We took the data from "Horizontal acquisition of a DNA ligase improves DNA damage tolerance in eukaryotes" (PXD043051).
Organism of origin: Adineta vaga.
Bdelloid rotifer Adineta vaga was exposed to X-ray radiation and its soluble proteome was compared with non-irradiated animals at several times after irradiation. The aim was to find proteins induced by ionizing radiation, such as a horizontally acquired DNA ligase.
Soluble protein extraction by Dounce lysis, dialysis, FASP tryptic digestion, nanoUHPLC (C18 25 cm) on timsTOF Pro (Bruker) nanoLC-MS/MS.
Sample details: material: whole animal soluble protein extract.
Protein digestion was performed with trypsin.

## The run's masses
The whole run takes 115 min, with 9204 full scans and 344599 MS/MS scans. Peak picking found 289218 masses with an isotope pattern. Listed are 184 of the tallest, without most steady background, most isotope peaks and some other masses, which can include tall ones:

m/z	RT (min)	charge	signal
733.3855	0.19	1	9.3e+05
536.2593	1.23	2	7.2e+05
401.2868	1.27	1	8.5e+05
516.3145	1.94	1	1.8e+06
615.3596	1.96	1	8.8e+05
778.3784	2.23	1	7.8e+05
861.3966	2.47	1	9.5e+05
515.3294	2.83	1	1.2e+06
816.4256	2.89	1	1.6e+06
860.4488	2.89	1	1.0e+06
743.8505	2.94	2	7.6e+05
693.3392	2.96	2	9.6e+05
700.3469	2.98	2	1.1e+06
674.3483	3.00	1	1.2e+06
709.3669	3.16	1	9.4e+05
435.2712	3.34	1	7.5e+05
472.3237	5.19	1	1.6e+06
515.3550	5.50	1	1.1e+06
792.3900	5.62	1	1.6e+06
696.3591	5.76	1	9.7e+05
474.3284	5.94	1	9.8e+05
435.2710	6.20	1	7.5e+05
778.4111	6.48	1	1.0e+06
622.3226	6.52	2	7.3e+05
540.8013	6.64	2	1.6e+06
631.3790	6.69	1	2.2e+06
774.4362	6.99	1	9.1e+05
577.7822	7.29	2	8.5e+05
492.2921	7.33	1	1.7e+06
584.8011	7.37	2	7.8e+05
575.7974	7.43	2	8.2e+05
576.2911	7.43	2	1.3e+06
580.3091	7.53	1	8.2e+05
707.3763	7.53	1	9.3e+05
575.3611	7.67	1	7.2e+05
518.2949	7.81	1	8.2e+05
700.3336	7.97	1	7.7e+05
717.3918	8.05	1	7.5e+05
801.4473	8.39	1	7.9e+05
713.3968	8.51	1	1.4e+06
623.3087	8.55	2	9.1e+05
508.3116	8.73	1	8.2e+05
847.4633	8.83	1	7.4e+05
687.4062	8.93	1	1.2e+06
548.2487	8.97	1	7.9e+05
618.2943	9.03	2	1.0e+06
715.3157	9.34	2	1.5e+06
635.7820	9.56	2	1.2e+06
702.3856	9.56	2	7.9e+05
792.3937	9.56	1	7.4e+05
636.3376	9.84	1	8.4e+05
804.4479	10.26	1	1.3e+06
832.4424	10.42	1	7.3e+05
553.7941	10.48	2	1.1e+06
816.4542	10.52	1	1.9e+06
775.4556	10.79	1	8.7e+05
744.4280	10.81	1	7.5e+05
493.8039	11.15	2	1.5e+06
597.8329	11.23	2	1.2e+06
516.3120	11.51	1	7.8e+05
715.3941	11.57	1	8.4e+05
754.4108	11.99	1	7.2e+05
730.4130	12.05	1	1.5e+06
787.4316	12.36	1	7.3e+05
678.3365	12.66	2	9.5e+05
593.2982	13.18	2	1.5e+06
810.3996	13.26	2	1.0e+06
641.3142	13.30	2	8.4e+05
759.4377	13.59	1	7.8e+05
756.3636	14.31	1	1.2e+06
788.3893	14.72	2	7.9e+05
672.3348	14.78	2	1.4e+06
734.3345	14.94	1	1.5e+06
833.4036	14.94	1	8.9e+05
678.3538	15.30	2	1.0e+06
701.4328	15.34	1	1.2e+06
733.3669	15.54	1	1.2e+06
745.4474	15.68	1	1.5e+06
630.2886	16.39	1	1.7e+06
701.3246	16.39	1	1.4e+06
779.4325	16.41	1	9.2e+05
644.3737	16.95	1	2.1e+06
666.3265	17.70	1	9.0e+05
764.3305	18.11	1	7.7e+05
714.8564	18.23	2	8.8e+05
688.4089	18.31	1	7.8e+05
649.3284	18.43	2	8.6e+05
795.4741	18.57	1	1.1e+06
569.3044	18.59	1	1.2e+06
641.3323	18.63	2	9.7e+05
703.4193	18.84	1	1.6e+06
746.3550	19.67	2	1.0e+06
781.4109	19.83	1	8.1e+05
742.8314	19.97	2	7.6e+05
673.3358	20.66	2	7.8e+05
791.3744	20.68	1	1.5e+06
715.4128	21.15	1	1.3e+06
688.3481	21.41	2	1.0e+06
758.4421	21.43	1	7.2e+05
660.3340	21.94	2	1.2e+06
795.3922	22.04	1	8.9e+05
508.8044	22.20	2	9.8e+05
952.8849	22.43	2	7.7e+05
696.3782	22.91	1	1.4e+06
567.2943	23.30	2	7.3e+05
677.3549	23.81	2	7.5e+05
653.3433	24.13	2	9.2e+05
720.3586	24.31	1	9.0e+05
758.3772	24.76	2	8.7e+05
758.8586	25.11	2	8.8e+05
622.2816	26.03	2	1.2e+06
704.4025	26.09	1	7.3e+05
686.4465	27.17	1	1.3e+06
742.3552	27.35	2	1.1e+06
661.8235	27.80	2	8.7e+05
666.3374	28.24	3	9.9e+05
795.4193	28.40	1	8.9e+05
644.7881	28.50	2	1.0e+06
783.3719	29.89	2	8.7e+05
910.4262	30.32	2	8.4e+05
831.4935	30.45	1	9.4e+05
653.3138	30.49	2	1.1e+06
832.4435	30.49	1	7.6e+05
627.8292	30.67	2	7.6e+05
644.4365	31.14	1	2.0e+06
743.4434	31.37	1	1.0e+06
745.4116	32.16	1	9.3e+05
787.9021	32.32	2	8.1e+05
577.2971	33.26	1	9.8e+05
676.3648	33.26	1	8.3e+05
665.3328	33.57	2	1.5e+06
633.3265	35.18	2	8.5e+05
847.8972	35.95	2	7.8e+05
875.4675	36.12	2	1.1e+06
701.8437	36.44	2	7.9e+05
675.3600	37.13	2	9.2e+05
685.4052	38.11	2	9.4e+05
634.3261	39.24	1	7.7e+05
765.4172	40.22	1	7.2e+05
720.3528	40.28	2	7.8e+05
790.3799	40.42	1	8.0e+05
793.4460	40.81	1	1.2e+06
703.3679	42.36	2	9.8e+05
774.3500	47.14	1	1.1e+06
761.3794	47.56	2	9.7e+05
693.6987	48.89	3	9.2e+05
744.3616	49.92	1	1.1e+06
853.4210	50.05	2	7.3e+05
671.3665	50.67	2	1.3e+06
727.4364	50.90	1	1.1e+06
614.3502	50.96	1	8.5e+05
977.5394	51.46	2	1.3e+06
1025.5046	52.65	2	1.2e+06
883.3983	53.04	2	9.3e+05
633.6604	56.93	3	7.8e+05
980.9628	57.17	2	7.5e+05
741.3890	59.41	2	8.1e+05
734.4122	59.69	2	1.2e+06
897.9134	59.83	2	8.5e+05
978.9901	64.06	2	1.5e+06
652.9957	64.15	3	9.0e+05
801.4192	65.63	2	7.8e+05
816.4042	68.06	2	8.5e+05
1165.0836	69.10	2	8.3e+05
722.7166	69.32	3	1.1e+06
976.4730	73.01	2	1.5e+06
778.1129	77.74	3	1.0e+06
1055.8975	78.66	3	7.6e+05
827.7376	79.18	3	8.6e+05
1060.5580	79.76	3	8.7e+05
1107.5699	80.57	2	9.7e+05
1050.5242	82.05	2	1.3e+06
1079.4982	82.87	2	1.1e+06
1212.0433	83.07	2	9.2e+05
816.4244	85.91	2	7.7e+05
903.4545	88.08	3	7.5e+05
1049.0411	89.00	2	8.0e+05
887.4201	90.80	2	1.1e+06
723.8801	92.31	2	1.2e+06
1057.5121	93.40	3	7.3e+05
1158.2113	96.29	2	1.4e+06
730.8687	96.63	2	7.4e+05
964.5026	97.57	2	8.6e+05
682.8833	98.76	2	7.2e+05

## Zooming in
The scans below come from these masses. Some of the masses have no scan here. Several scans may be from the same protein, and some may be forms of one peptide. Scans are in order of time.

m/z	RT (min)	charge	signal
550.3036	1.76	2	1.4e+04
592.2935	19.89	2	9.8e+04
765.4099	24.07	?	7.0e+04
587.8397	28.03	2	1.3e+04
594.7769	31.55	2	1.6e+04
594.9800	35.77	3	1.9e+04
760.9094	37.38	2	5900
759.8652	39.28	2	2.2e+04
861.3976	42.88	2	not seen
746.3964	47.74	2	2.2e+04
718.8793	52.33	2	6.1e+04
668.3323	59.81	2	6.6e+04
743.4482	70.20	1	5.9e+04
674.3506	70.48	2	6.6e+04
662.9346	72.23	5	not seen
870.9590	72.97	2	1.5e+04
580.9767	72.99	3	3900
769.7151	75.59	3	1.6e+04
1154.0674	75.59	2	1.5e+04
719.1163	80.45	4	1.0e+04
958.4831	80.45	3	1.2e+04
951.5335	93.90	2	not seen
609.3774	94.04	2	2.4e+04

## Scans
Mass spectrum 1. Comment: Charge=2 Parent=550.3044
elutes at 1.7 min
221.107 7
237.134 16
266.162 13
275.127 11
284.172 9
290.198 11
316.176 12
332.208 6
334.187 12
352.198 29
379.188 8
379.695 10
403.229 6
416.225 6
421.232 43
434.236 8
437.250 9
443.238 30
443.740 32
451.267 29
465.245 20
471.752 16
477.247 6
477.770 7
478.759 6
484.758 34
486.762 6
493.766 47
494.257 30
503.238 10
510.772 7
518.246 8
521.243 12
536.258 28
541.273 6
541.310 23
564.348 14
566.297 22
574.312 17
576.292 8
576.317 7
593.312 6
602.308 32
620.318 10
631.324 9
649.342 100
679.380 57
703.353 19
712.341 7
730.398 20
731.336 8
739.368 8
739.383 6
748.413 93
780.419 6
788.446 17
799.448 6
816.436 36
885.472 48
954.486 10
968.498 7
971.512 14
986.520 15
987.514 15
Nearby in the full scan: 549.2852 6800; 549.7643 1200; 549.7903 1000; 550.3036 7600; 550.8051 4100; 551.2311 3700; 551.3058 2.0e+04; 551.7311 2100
Plausible peptides:
- ITHVIDHHK	0.99
From: inorganic diphosphatase (EDS130_LOCUS22276, A0A814XKH7, Adineta ricciae)
Peaks accounted for:
649.342,y5
748.413,y6
679.380,b6
885.472,y7
493.766,y8++
421.232,y3
816.436,b7
484.758,y8-H2O++
443.740,y7++ 13C
443.238,y7++
451.267,b4
352.198,b3
536.258,y4
465.245,internal-HVID
730.398,y6-H2O
788.446,a7
237.134,internal-HV
986.520,y8
564.348,b5
266.162,y2-H2O
334.187,b3-H2O
275.127,internal-HH
503.238,internal-IDHH
284.172,y2
434.236,y7-H2O++
518.246,y4-H2O
968.498,y8-H2O
477.247,b8++

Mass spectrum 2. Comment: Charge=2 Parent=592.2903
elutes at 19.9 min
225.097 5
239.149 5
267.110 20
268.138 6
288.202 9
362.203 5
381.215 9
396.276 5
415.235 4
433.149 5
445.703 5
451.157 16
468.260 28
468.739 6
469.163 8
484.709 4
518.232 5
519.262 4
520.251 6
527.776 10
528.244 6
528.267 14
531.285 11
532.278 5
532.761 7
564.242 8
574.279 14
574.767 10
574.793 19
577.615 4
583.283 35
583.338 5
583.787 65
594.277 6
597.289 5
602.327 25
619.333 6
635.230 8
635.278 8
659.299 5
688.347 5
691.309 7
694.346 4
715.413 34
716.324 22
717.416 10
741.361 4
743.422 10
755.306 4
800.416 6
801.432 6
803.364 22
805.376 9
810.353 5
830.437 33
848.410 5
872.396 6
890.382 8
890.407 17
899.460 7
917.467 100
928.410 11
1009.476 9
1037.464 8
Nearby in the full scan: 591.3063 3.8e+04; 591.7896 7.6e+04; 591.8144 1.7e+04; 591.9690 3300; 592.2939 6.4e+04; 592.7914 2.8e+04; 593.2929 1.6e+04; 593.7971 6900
Plausible peptides:
- EHSDLANELR	0.99
From: a variant or close relative of Uncharacterized protein (XAT740_LOCUS17889, A0A814NL93, Adineta ricciae)
Peaks accounted for:
917.467,y8
583.787,precursor-NH3++
583.283,precursor-H2O++
715.413,y6
830.437,y7
602.327,y5
267.110,b2
451.157,b4-H2O
531.285,y4
527.776,y9++
1009.476,b9
288.202,y2
564.242,b5-H2O
469.163,b4
635.278,b6-H2O
899.460,y8-H2O
225.097,internal-HS
519.262,y9-NH3++

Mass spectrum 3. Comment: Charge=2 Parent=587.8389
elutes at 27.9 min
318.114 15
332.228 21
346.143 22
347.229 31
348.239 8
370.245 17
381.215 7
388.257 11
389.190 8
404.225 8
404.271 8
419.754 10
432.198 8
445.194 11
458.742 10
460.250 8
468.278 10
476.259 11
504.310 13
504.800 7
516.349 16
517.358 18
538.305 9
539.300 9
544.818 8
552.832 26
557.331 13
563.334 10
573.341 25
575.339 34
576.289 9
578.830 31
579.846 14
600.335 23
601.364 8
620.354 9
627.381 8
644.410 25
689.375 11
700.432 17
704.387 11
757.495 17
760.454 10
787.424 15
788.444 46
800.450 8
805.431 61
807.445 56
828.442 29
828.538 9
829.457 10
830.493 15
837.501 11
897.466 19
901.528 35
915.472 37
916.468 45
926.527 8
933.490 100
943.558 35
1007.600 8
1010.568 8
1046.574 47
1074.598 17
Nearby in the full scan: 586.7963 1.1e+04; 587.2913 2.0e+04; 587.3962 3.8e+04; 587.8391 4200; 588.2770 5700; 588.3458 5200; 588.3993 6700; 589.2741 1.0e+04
Plausible peptides:
- KLQTELDSLK	0.99
From: a variant or close relative of Uncharacterized protein (XAT740_LOCUS17889, A0A814NL93, Adineta ricciae)
Peaks accounted for:
933.490,y8
805.431,y7
1046.574,y9
916.468,y8-NH3
915.472,b8
575.339,y5
578.830,precursor-H2O++
347.229,y3
828.442,b7
600.335,b5
897.466,b8-H2O
370.245,b3
787.424,y7-H2O
557.331,y5-H2O
704.387,y6
445.194,internal-ELDS
800.450,a7

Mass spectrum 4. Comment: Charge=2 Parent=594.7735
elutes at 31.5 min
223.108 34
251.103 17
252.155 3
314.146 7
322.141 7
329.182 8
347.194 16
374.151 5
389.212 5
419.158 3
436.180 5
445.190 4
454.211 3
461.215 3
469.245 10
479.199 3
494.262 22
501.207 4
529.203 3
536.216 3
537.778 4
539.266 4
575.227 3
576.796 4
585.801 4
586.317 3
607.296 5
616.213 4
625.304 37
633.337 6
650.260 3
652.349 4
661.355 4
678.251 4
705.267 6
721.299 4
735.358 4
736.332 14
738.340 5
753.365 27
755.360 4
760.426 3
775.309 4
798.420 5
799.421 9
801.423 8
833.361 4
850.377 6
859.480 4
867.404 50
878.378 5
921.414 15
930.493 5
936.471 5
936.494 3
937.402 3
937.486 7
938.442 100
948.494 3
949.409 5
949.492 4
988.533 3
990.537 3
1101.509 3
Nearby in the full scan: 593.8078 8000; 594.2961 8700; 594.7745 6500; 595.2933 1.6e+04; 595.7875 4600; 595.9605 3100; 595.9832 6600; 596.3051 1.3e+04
Plausible peptides:
- SYANQMFEAK	0.99
From: a variant or close relative of inorganic diphosphatase (EDS130_LOCUS22276, A0A814XKH7, Adineta ricciae)
Peaks accounted for:
938.442,y8
867.404,y7
625.304,y5
223.108,a2
753.365,y6
494.262,y4
251.103,b2
347.194,y3
921.414,y8-NH3
736.332,y6-NH3
329.182,y3-H2O
322.141,b3
314.146,internal-ANQ
850.377,y7-NH3
374.151,internal-NQM
607.296,y5-H2O
436.180,b4
678.251,b6-NH3
445.190,internal-ANQM
735.358,y6-H2O
461.215,y8-NH3++
419.158,b4-NH3
1101.509,y9
536.216,internal-QMFE
479.199,internal-MFEA

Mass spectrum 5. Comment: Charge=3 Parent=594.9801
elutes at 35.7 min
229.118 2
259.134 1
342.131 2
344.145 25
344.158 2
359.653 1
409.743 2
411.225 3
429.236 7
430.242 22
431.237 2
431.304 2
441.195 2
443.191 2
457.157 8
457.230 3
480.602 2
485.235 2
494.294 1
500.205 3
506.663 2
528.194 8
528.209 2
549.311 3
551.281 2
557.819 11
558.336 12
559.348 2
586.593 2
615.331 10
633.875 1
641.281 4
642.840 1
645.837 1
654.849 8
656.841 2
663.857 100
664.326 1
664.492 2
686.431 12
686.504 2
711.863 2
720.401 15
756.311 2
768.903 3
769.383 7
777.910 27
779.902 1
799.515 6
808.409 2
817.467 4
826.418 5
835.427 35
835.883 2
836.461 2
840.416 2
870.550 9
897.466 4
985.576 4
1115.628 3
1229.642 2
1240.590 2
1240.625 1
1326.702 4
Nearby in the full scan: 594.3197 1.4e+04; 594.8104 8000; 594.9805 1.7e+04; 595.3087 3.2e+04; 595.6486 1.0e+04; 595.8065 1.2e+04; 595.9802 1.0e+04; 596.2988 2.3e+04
Plausible peptides:
- IDDLKSYVNQLFEAK	0.50
From: a variant or close relative of inorganic diphosphatase (EDS130_LOCUS22276, A0A814XKH7, Adineta ricciae), if the peptide is right
Peaks accounted for:
663.857,y11++
835.427,b7
777.910,y13++
344.145,b3
720.401,y12++
654.849,y11-H2O++
429.236,a4
826.418,y14-H2O++
1326.702,y11
768.903,y13-H2O++
457.230,b4
229.118,b2
480.602,y12+++

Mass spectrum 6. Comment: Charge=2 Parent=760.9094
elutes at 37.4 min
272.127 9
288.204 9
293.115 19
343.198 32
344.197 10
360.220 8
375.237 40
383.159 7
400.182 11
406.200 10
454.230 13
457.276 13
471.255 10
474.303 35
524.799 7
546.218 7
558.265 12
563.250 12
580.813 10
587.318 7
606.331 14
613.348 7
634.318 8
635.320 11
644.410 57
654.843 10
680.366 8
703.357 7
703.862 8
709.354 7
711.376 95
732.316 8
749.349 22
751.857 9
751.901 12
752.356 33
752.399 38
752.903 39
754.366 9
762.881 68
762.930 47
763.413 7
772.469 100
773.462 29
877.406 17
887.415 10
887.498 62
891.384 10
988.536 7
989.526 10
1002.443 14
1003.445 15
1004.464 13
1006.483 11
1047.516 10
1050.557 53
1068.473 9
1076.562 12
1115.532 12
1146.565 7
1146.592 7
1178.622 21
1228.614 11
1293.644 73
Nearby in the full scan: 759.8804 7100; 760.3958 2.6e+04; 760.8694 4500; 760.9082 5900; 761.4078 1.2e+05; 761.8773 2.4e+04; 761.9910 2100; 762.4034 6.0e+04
Plausible peptides:
- VKDQYDQGLVSLR	0.99
From: a variant or close relative of Uncharacterized protein (XAT740_LOCUS17889, A0A814NL93, Adineta ricciae)
Peaks accounted for:
772.469,y7
711.376,y12++
1293.644,y11
887.498,y8
644.410,y6
1050.557,y9
375.237,y3
752.903,precursor-NH3++ 13C
752.399,precursor-NH3++
474.303,y4
343.198,b3
749.349,b6
1178.622,y10
877.406,b7
454.230,b4-NH3
457.276,y4-NH3
751.901,precursor-H2O++
1047.516,b9
580.813,y10-H2O++
471.255,b4
288.204,y2
732.316,b6-NH3
634.318,b5
1146.592,b10

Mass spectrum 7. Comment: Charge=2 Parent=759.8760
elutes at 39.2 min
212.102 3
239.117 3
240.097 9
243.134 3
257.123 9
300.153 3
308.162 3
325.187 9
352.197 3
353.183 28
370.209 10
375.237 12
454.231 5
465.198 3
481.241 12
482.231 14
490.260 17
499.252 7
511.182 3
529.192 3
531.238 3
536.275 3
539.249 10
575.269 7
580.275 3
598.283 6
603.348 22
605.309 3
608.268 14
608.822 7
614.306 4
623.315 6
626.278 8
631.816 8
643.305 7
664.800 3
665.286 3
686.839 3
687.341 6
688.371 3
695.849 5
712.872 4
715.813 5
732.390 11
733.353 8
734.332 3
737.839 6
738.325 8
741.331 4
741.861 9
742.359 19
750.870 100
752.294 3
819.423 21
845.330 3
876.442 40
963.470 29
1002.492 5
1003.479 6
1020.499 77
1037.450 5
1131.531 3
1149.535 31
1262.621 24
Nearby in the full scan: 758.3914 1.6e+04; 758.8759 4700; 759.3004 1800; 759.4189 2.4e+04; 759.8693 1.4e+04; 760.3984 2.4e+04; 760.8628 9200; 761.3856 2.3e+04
Plausible peptides:
- QQLEGSGSELDSLR	0.99
From: a variant or close relative of Uncharacterized protein (XAT740_LOCUS17889, A0A814NL93, Adineta ricciae)
Peaks accounted for:
750.870,precursor-H2O++
1020.499,y10
876.442,y8
1149.535,y11
963.470,y9
353.183,b3-NH3
1262.621,y12
603.348,y5
819.423,y7
490.260,y4
482.231,b4-NH3
481.241,b4-H2O
375.237,y3
732.390,y6
370.209,b3
539.249,b5-NH3
240.097,b2-NH3
257.123,b2
631.816,y12++
626.278,b6-NH3
499.252,b4
575.269,y11++
643.305,b6
1003.479,y10-NH3
687.341,y13-NH3++
1002.492,y10-H2O
695.849,y13++
686.839,y13-H2O++
1131.531,y11-H2O
300.153,internal-LEG
239.117,b2-H2O
243.134,internal-LE
352.197,b3-H2O

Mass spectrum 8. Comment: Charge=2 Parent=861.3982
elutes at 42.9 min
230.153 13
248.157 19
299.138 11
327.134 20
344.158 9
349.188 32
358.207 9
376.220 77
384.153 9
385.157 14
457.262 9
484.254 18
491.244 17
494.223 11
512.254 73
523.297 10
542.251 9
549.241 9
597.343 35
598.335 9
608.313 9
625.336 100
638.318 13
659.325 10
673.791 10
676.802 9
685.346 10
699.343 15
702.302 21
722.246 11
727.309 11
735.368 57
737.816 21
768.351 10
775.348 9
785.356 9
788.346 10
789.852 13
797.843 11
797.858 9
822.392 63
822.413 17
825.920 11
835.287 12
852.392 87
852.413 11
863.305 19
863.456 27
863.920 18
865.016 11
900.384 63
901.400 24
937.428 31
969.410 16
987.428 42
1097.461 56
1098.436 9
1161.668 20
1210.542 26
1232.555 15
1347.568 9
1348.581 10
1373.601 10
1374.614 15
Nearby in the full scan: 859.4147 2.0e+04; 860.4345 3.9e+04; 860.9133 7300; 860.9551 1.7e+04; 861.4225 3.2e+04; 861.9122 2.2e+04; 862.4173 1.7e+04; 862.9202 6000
Plausible peptides: not identified

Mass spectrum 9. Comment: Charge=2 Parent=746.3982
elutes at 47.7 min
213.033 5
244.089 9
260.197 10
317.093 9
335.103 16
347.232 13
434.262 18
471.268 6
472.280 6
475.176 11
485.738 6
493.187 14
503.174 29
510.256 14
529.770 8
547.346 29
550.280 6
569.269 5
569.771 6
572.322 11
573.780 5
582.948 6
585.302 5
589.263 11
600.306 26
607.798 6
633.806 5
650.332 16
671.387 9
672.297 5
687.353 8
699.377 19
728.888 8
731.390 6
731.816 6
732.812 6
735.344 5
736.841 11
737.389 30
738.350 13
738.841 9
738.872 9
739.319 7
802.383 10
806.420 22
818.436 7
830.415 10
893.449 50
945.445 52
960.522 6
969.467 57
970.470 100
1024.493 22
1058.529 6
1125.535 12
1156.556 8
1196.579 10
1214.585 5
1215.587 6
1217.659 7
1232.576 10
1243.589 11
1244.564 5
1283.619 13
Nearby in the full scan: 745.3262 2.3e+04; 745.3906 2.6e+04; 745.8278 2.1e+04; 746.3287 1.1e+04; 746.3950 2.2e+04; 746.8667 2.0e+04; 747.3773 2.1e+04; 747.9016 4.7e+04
Plausible peptides:
- RSGAVEVMDLSSLK	0.99
From: a variant or close relative of Uncharacterized protein (XAT740_LOCUS17889, A0A814NL93, Adineta ricciae)
Peaks accounted for:
945.445,b9
737.389,precursor-H2O++
547.346,y5
600.306,b6
699.377,b7
434.262,y4
347.232,y3
830.415,b8
260.197,y2
671.387,a7
529.770,b10++
1058.529,b10
607.798,b12-H2O++
1215.587,b12-H2O 13C
471.268,b5
1214.585,b12-H2O

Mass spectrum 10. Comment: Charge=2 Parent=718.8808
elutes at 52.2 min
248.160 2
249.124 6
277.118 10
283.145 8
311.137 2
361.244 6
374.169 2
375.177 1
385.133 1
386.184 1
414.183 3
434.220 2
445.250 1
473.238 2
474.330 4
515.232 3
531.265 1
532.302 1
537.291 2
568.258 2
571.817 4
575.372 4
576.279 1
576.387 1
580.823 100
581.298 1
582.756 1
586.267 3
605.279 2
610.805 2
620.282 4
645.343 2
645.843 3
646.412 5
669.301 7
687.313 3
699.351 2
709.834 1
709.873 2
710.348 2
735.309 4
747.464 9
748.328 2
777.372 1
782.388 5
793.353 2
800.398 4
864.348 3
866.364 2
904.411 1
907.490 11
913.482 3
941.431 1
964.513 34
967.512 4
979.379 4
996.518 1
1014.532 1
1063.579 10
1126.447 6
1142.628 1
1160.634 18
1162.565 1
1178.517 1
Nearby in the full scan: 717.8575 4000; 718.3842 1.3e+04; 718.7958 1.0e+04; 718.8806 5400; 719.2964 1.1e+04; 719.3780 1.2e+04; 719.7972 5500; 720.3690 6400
Plausible peptides:
- FEPVGC(cam)TATILTK	0.99
From: inorganic diphosphatase (EDS130_LOCUS22276, A0A814XKH7, Adineta ricciae)
Peaks accounted for:
580.823,y11++
964.513,y9
1160.634,y11
907.490,y8
277.118,b2
1063.579,y10
747.464,y7
249.124,a2
361.244,y3
646.412,y6
474.330,y4
571.817,y11-H2O++
575.372,y5
586.267,internal-PVGC(cam)TA
414.183,internal-PVGC(cam)
645.843,y12++ 13C
248.160,y2
473.238,b4
374.169,b3
645.343,y12++
709.873,precursor-H2O++
1142.628,y11-H2O

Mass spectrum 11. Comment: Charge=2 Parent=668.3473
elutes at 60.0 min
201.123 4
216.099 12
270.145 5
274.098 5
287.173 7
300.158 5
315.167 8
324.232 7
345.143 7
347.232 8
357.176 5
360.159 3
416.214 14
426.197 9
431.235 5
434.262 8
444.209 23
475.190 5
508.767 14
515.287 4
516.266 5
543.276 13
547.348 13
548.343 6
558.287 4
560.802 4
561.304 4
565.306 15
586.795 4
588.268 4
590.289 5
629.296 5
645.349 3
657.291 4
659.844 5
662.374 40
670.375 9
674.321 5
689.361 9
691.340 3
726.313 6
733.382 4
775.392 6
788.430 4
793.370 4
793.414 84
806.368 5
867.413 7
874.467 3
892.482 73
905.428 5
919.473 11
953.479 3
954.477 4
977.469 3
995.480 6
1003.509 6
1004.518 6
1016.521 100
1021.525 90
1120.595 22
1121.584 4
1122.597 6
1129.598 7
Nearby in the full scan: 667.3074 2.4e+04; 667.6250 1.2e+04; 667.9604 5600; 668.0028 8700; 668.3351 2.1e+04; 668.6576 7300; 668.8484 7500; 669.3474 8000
Compared with scan 9, the neutral mass is about 156.10 Da lighter. Recurring here: that scan's y3, y4 and y5. Shifted by that mass: scan 9's b5 to 315.167 (b4 here), b6 to 444.209 (b5 here), b7 to 543.276 (b6 here), b8 to 674.321 (b7 here).
Plausible peptides:
- SGAVEVMDLSSLK	0.99
From: a variant or close relative of Uncharacterized protein (XAT740_LOCUS17889, A0A814NL93, Adineta ricciae)
Peaks accounted for:
1021.525,y9
793.414,y7
892.482,y8
662.374,y6
444.209,b5
1120.595,y10
416.214,a5
547.348,y5
543.276,b6
216.099,b3
426.197,b5-H2O
434.262,y4
315.167,b4
347.232,y3
287.173,a4
1004.518,y9-H2O 13C
1003.509,y9-H2O
357.176,internal-GAVE
674.321,b7
475.190,internal-EVMD
300.158,internal-AVE
201.123,internal-LS
561.304,y10++ 13C
515.287,a6
560.802,y10++
645.349,y6-NH3
360.159,internal-EVM
874.467,y8-H2O

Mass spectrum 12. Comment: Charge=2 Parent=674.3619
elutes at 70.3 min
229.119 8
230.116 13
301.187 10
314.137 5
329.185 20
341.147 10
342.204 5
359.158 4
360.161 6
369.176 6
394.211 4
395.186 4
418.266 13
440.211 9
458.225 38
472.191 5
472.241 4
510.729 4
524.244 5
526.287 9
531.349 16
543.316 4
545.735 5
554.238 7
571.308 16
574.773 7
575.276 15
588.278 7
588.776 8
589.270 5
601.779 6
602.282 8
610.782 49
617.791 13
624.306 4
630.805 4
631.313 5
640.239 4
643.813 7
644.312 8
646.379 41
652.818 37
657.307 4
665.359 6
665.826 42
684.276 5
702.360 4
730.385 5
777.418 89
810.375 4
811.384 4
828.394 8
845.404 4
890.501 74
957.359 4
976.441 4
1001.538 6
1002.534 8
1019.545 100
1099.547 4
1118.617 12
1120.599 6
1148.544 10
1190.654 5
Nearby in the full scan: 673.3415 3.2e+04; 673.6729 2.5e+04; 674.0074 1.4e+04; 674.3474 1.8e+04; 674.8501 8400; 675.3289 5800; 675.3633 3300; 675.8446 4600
Plausible peptides:
- TGAVEIMDLSALK	0.99
From: a variant or close relative of Uncharacterized protein (XAT740_LOCUS17889, A0A814NL93, Adineta ricciae)
Peaks accounted for:
1019.545,y9
777.418,y7
890.501,y8
646.379,y6
458.225,b5
329.185,b4
571.308,b6
531.349,y5
230.116,b3
418.266,y4
1118.617,y10
301.187,a4
440.211,b5-H2O
229.119,internal-VE
360.161,internal-IMD
1001.538,y9-H2O
665.359,precursor-H2O++
342.204,internal-VEI
543.316,a6

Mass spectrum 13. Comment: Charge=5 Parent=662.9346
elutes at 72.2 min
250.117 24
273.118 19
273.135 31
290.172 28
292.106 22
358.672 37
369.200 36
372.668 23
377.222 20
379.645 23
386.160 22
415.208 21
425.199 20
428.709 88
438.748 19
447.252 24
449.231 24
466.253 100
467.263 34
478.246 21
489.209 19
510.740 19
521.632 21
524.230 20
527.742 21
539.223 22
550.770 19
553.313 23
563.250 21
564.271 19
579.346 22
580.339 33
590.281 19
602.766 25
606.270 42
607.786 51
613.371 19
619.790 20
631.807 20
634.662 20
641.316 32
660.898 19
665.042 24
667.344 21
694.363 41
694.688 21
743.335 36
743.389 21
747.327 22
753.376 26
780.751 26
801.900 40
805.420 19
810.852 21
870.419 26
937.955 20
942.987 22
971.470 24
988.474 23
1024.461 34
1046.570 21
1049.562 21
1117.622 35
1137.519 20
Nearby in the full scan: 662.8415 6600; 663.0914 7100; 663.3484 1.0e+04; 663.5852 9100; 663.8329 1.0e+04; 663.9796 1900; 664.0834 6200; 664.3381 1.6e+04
Plausible peptides: no reliable match

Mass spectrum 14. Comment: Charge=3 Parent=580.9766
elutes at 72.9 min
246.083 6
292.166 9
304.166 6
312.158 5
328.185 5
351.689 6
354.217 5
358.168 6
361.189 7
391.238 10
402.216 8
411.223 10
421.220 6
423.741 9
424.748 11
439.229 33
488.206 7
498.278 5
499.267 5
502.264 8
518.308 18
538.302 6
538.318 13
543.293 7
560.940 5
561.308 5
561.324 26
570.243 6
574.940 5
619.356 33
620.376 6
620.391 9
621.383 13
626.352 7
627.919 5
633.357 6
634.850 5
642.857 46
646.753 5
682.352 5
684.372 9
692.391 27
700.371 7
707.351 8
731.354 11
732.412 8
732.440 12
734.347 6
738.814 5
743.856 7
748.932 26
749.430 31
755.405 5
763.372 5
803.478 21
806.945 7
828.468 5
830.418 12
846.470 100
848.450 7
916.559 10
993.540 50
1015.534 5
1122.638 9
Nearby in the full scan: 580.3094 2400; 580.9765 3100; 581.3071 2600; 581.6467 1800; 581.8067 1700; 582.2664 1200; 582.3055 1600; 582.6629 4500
Plausible peptides:
- EDLVYKFPENFVLK	0.99
From: a variant or close relative of Uncharacterized protein (XAT740_LOCUS17889, A0A814NL93, Adineta ricciae)
Peaks accounted for:
846.470,y7
993.540,y8
642.857,y10++
439.229,b7-H2O++
749.430,y6
692.391,y11++
561.324,y9++
748.932,y12++
731.354,b6-NH3
391.238,internal-VYK
292.166,internal-YK
423.741,y7++
502.264,internal-KFPE
700.371,internal-PENFVL
361.189,internal-NFV
358.168,b3
620.376,y5
538.302,internal-VYKF
828.468,y7-H2O

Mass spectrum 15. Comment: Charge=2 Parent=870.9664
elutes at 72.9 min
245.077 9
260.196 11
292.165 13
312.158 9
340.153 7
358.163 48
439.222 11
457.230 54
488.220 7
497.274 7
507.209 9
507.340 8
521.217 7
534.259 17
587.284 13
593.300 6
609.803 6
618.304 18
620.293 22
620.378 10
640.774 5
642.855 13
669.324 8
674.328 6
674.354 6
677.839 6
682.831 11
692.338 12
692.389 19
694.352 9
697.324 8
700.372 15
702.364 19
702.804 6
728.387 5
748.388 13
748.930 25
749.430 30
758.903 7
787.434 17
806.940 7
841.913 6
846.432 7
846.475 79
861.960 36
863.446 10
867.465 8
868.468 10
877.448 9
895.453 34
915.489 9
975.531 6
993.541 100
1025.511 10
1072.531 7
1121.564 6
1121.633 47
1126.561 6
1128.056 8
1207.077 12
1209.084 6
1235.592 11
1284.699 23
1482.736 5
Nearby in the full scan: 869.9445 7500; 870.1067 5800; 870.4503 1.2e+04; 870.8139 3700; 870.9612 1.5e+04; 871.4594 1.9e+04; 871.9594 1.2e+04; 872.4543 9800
Same neutral mass as scan 14, in a different charge state and at about the same time. Recurring here: scan 14's b3, y5, y6, y7, y8, y10++, y11++ and y12++.
Plausible peptides:
- EDLVYKFPENFVLK	0.99
From: a variant or close relative of Uncharacterized protein (XAT740_LOCUS17889, A0A814NL93, Adineta ricciae)
Peaks accounted for:
993.541,y8
846.475,y7
457.230,b4
358.163,b3
1121.633,y9
861.960,precursor-H2O++
895.453,b7
749.430,y6
748.930,y12++
1284.699,y10
620.293,b5
692.389,y11++
618.304,b10++
642.855,y10++
292.165,internal-YK
748.388,b6
587.284,internal-PENFV
260.196,y2
439.222,b4-H2O
682.831,b11-H2O++
1235.592,b10
620.378,y5
245.077,b2
877.448,b7-H2O
867.465,a7
340.153,b3-H2O
497.274,y8++
1121.564,b9
975.531,y8-H2O

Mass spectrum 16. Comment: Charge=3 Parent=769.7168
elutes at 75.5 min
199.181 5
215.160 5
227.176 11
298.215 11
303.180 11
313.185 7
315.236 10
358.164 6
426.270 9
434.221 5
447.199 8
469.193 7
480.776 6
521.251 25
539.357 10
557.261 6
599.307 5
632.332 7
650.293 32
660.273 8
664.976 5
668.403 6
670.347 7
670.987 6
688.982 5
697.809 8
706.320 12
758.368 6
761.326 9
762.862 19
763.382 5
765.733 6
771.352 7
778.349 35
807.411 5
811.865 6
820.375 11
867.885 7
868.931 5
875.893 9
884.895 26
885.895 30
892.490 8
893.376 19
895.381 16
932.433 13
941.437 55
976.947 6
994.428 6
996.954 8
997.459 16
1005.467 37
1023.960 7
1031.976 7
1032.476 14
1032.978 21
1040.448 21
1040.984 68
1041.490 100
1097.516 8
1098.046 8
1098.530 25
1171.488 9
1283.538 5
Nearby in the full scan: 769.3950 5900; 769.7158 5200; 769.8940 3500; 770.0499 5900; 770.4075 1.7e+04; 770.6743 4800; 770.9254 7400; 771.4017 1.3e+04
Plausible peptides:
- LLAQLEDLKNEFDQESMQR	0.99
From: a variant or close relative of Uncharacterized protein (XAT740_LOCUS17889, A0A814NL93, Adineta ricciae)
Peaks accounted for:
1041.490,y17++ 13C
1040.984,y17++
941.437,y15++
1005.467,y16++
778.349,y6
650.293,y5
884.895,y14++
521.251,y4
1032.978,y17-NH3++ 13C
1040.448,y8
762.862,y12++
893.376,y7
997.459,y16-NH3++ 13C
1032.476,y17-NH3++
932.433,y15-H2O++
706.320,y11++
227.176,b2
303.180,y2
298.215,b3
820.375,y13++
539.357,b5
761.326,y6-NH3
875.893,y14-H2O++
426.270,b4
996.954,y16-NH3++
447.199,y7++
1097.516,y18++
697.809,y11-NH3++
313.185,internal-LAQ
1031.976,y17-H2O++
811.865,y13-NH3++
668.403,b6
358.164,internal-LED
199.181,a2
434.221,y3
1283.538,y10

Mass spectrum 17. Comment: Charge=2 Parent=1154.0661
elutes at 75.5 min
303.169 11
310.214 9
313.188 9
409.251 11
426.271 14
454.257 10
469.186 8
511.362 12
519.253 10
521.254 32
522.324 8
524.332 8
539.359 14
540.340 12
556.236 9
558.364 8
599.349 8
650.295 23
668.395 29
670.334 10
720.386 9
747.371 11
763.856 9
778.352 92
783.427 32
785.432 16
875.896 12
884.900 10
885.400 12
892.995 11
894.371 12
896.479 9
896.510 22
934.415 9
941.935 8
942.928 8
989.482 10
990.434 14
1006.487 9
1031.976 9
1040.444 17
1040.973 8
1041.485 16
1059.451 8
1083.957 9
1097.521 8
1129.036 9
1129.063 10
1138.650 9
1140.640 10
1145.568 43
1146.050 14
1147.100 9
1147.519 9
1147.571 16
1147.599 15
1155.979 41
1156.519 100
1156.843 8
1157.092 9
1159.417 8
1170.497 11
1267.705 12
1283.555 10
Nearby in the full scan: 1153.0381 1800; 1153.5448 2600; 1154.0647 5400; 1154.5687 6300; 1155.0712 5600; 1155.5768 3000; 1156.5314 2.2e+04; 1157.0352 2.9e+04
The same neutral mass as scan 16, in a different charge state and at about the same time. Recurring here: that scan's y4, y5, y6, y8, y10, y14++, y17++ and y18++.
Plausible peptides:
- LLAQLEDLKNEFDQESMQR	0.99
From: a variant or close relative of Uncharacterized protein (XAT740_LOCUS17889, A0A814NL93, Adineta ricciae)
Peaks accounted for:
778.352,y6
1145.568,precursor-NH3++
521.254,y4
783.427,b7
668.395,b6
650.295,y5
896.510,b8
1040.444,y8
539.359,b5
426.271,b4
885.400,y14++ 13C
875.896,y14-H2O++
511.362,a5
1267.705,b11
409.251,b4-NH3
884.900,y14++
1283.555,y10
313.188,internal-LAQ
1031.976,y17-H2O++
1138.650,b10
522.324,b5-NH3
1040.973,y17++
1097.521,y18++

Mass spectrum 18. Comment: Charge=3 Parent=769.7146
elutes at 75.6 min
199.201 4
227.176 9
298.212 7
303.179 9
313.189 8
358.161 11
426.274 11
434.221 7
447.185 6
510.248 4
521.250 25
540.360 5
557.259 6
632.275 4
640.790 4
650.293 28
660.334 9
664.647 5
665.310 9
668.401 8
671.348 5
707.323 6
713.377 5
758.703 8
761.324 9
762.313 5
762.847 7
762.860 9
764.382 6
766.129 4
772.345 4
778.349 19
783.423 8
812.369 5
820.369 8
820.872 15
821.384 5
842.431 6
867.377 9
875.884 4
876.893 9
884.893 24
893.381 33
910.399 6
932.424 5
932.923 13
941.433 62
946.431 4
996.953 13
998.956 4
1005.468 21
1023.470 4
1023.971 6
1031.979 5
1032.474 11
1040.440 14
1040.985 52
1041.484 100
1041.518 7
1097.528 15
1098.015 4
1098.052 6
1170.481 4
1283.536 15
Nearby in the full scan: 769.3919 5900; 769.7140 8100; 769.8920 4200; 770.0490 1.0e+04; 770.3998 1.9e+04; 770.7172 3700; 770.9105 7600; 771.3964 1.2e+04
Same neutral mass as scan 17, at another charge and at about the same time. The peaks in common include scan 17's y4, y5, y6, y8, y10, y14++, y17++ and y18++.
Plausible peptides:
- LLAQLEDLKNEFDQESMQR	0.99
From: a variant or close relative of Uncharacterized protein (XAT740_LOCUS17889, A0A814NL93, Adineta ricciae)
Peaks accounted for:
1041.484,y17++ 13C
941.433,y15++
1040.985,y17++
893.381,y7
650.293,y5
521.250,y4
884.893,y14++
1005.468,y16++
778.349,y6
1097.528,y18++
820.872,y13++ 13C
1283.536,y10
1040.440,y8
996.953,y16-NH3++
932.923,y15-NH3++
358.161,internal-LED
426.274,b4
1032.474,y17-NH3++
762.860,y12++
303.179,y2
761.324,y6-NH3
227.176,b2
668.401,b6
820.369,y13++
783.423,b7
313.189,internal-LAQ
298.212,b3
434.221,y3
447.185,y7++
1031.979,y17-H2O++
932.424,y15-H2O++
632.275,y5-H2O
875.884,y14-H2O++

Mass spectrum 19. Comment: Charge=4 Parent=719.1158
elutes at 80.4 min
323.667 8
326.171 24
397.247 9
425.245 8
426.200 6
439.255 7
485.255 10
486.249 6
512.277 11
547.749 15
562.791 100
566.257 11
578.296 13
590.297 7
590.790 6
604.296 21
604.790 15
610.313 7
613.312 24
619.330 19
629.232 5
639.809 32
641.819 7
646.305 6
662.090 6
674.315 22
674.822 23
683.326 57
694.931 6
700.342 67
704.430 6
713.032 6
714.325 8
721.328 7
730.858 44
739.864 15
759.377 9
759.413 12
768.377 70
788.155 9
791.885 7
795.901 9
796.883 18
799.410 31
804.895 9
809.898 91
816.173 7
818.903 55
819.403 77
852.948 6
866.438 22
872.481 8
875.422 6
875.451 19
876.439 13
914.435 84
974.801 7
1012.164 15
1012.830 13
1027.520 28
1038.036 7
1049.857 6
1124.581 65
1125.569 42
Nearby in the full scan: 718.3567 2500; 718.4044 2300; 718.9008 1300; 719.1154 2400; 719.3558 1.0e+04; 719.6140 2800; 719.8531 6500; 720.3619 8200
Plausible peptides:
- AVHEEERNELASLGTLPIDVSQFYR	0.99
From: a variant or close relative of Uncharacterized protein (XAT740_LOCUS17889, A0A814NL93, Adineta ricciae)
Peaks accounted for:
562.791,y9++
809.898,b15-H2O++
914.435,y7
819.403,b15++ 13C
768.377,b14++
700.342,y5
1124.581,y9
683.326,b12++
818.903,b15++
730.858,b13-H2O++
639.809,b11++
799.410,y6
1027.520,y8
613.312,y4
326.171,internal-PID
674.822,b12-NH3++
866.438,b16-H2O++
674.315,b12-H2O++
604.296,b10++
875.451,b16++
619.330,y10++
739.864,b13++
547.749,b9++
566.257,b5
485.255,y3
759.377,b14-H2O++
439.255,internal-LPID
1038.036,b19++
426.200,b7++

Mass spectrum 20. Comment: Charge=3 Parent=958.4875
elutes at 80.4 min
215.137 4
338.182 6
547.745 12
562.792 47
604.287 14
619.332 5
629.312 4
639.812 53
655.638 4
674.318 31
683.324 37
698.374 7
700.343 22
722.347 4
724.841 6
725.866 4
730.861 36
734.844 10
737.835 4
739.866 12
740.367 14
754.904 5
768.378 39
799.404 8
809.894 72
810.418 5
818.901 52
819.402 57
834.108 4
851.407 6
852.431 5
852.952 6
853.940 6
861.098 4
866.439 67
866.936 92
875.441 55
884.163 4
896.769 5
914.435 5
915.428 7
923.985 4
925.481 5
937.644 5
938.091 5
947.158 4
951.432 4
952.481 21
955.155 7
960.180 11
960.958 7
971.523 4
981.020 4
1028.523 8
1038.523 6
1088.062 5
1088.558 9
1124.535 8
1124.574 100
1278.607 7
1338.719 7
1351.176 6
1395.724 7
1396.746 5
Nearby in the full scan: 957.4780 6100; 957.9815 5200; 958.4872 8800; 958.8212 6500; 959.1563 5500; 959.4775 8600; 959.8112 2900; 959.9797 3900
Same neutral mass as scan 19, in a different charge state and at about the same time. The peaks in common include that scan's b15++, b16++, y5, y6, y7, y9, y9++ and y10++.
Plausible peptides:
- AVHEEERNELASLGTLPIDVSQFYR	0.99
From: a variant or close relative of Uncharacterized protein (XAT740_LOCUS17889, A0A814NL93, Adineta ricciae)
Peaks accounted for:
1124.574,y9
866.936,b16-NH3++
809.894,b15-H2O++
866.439,b16-H2O++
819.402,b15++ 13C
875.441,b16++
639.812,b11++
818.901,b15++
562.792,y9++
768.378,b14++
683.324,b12++
730.861,b13-H2O++
674.318,b12-H2O++
700.343,y5
952.481,precursor-H2O+++
604.287,b10++
740.367,b13++ 13C
547.745,b9++
739.866,b13++
799.404,y6
1278.607,b11
1395.724,y12
1338.719,y11
698.374,y12++
851.407,b7
338.182,y2
754.904,y13++
619.332,y10++
914.435,y7
215.137,internal-TL
971.523,b18-H2O++
923.985,b17++

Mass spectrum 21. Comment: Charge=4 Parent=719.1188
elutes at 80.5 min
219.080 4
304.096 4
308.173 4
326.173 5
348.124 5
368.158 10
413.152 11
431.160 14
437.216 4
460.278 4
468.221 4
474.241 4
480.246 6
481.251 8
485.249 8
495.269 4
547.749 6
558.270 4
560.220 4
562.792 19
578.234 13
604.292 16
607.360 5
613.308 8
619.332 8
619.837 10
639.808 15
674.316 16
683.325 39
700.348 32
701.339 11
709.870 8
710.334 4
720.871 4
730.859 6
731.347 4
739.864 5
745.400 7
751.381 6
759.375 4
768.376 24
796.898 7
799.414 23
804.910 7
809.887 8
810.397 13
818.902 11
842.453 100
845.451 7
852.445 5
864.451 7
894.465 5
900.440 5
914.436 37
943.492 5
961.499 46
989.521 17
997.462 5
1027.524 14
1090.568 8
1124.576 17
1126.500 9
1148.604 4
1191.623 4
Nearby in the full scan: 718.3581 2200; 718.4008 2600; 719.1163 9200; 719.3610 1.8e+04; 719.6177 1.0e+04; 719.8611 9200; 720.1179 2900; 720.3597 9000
Same neutral mass as scan 20, at another charge and at about the same time. Recurring here: that scan's b14++, b15++, y5, y6, y7, y9, y9++ and y10++.
Plausible peptides:
- AVHEEERNELASLGTLPIDVSQFYR	0.99
From: a variant or close relative of Uncharacterized protein (XAT740_LOCUS17889, A0A814NL93, Adineta ricciae)
Peaks accounted for:
683.325,b12++
914.436,y7
700.348,y5
768.376,b14++
799.414,y6
562.792,y9++
1124.576,y9
674.316,b12-H2O++
604.292,b10++
639.808,b11++
1027.524,y8
810.397,b15-NH3++
818.902,b15++
619.837,y10++ 13C
485.249,y3
613.308,y4
619.332,y10++
809.887,b15-H2O++
547.749,b9++
730.859,b13-H2O++
326.173,internal-PID
739.864,b13++
900.440,b24+++
468.221,y3-NH3
437.216,b4
759.375,b14-H2O++
308.173,b3
731.347,b13-NH3++

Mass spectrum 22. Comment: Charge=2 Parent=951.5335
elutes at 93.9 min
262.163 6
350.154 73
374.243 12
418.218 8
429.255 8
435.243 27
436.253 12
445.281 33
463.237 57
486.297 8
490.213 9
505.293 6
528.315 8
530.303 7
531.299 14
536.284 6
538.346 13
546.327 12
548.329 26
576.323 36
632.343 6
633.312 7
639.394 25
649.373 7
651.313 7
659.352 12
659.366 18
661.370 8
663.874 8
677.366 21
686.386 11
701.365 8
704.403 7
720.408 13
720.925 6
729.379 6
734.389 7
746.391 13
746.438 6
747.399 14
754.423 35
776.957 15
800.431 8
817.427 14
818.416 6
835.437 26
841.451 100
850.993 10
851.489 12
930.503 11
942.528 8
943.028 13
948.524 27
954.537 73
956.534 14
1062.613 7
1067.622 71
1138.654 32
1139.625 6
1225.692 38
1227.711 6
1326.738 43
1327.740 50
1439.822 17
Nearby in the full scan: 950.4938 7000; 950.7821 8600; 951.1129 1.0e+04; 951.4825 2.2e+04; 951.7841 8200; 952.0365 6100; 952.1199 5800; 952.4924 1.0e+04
Plausible peptides:
- MAFLLTSAILSDTLHLR	0.99
From: inorganic diphosphatase (EDS130_LOCUS22276, A0A814XKH7, Adineta ricciae)
Peaks accounted for:
841.451,y7
954.537,y8
350.154,b3
1067.622,y9
463.237,b4
1327.740,y12 13C
1326.738,y12
1225.692,y11
576.323,b5
754.423,y6
445.281,internal-AFLL
1138.654,y10
435.243,a4
948.524,b9
548.329,a5
835.437,b8
639.394,y5
677.366,b6
1439.822,y13
776.957,y14++
817.427,b8-H2O
943.028,precursor-H2O++ 13C
746.391,b7-H2O
538.346,y4
659.352,b6-H2O
374.243,internal-FLL
663.874,y12++
942.528,precursor-H2O++
649.373,a6

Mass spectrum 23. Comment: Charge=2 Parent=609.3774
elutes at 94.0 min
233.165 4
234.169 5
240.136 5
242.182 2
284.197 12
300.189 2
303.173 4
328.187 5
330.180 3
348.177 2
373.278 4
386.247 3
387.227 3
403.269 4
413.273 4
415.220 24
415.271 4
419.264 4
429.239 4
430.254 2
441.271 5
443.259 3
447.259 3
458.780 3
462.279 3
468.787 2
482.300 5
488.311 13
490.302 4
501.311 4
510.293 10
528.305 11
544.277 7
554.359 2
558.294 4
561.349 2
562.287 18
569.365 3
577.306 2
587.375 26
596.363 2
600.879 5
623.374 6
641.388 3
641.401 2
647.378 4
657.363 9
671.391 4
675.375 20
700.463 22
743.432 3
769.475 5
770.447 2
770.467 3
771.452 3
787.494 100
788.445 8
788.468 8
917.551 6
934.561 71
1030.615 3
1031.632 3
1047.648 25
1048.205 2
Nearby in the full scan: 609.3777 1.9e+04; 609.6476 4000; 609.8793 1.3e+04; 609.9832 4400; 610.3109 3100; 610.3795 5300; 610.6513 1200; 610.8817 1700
Plausible peptides:
- GILFSIVDIIK	0.99
From: a variant or close relative of inorganic diphosphatase (EDS130_LOCUS22276, A0A814XKH7, Adineta ricciae)
Peaks accounted for:
787.494,y7
934.561,y8
587.375,y5
1047.648,y9
415.220,internal-SIVD
700.463,y6
488.311,y4
284.197,b3
441.271,internal-IVDI
328.187,internal-IVD
769.475,y7-H2O
373.278,y3
1030.615,y9-NH3
569.365,y5-H2O
770.467,y7-NH3
458.780,y8-H2O++
447.259,internal-FSIV

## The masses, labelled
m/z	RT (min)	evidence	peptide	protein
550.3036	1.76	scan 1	ITHVIDHHK	inorganic diphosphatase (A0A814XKH7)
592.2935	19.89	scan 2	EHSDLANELR	a variant or close relative of Uncharacterized protein (A0A814NL93)
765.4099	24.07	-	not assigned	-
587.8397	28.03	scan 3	KLQTELDSLK	a variant or close relative of Uncharacterized protein (A0A814NL93)
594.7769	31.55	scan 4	SYANQMFEAK	a variant or close relative of inorganic diphosphatase (A0A814XKH7)
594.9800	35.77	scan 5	IDDLKSYVNQLFEAK (only a guess)	a variant or close relative of inorganic diphosphatase (A0A814XKH7), if the peptide is right
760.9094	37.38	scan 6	VKDQYDQGLVSLR	a variant or close relative of Uncharacterized protein (A0A814NL93)
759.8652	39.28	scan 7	QQLEGSGSELDSLR	a variant or close relative of Uncharacterized protein (A0A814NL93)
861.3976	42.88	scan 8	not assigned	-
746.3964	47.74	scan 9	RSGAVEVMDLSSLK	a variant or close relative of Uncharacterized protein (A0A814NL93)
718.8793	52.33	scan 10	FEPVGC(cam)TATILTK	inorganic diphosphatase (A0A814XKH7)
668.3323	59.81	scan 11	SGAVEVMDLSSLK	a variant or close relative of Uncharacterized protein (A0A814NL93)
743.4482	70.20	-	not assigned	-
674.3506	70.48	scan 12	TGAVEIMDLSALK	a variant or close relative of Uncharacterized protein (A0A814NL93)
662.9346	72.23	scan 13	not assigned	-
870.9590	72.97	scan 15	EDLVYKFPENFVLK	a variant or close relative of Uncharacterized protein (A0A814NL93)
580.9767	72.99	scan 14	EDLVYKFPENFVLK	a variant or close relative of Uncharacterized protein (A0A814NL93)
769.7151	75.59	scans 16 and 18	LLAQLEDLKNEFDQESMQR	a variant or close relative of Uncharacterized protein (A0A814NL93)
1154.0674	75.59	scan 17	LLAQLEDLKNEFDQESMQR	a variant or close relative of Uncharacterized protein (A0A814NL93)
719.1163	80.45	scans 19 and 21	AVHEEERNELASLGTLPIDVSQFYR	a variant or close relative of Uncharacterized protein (A0A814NL93)
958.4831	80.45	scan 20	AVHEEERNELASLGTLPIDVSQFYR	a variant or close relative of Uncharacterized protein (A0A814NL93)
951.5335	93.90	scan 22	MAFLLTSAILSDTLHLR	inorganic diphosphatase (A0A814XKH7)
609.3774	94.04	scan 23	GILFSIVDIIK	a variant or close relative of inorganic diphosphatase (A0A814XKH7)

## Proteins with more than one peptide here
- Scans 1, 4, 10, 22 and 23: 5 peptides of inorganic diphosphatase (EDS130_LOCUS22276, A0A814XKH7, Adineta ricciae) or of its close relatives. Scan 5 may belong here too.
- Scans 2, 3, 6, 7, 9, 11, 12, 14, 15, 16, 17, 18, 19, 20 and 21: 10 peptides of Uncharacterized protein (XAT740_LOCUS17889, A0A814NL93, Adineta ricciae) or of its close relatives.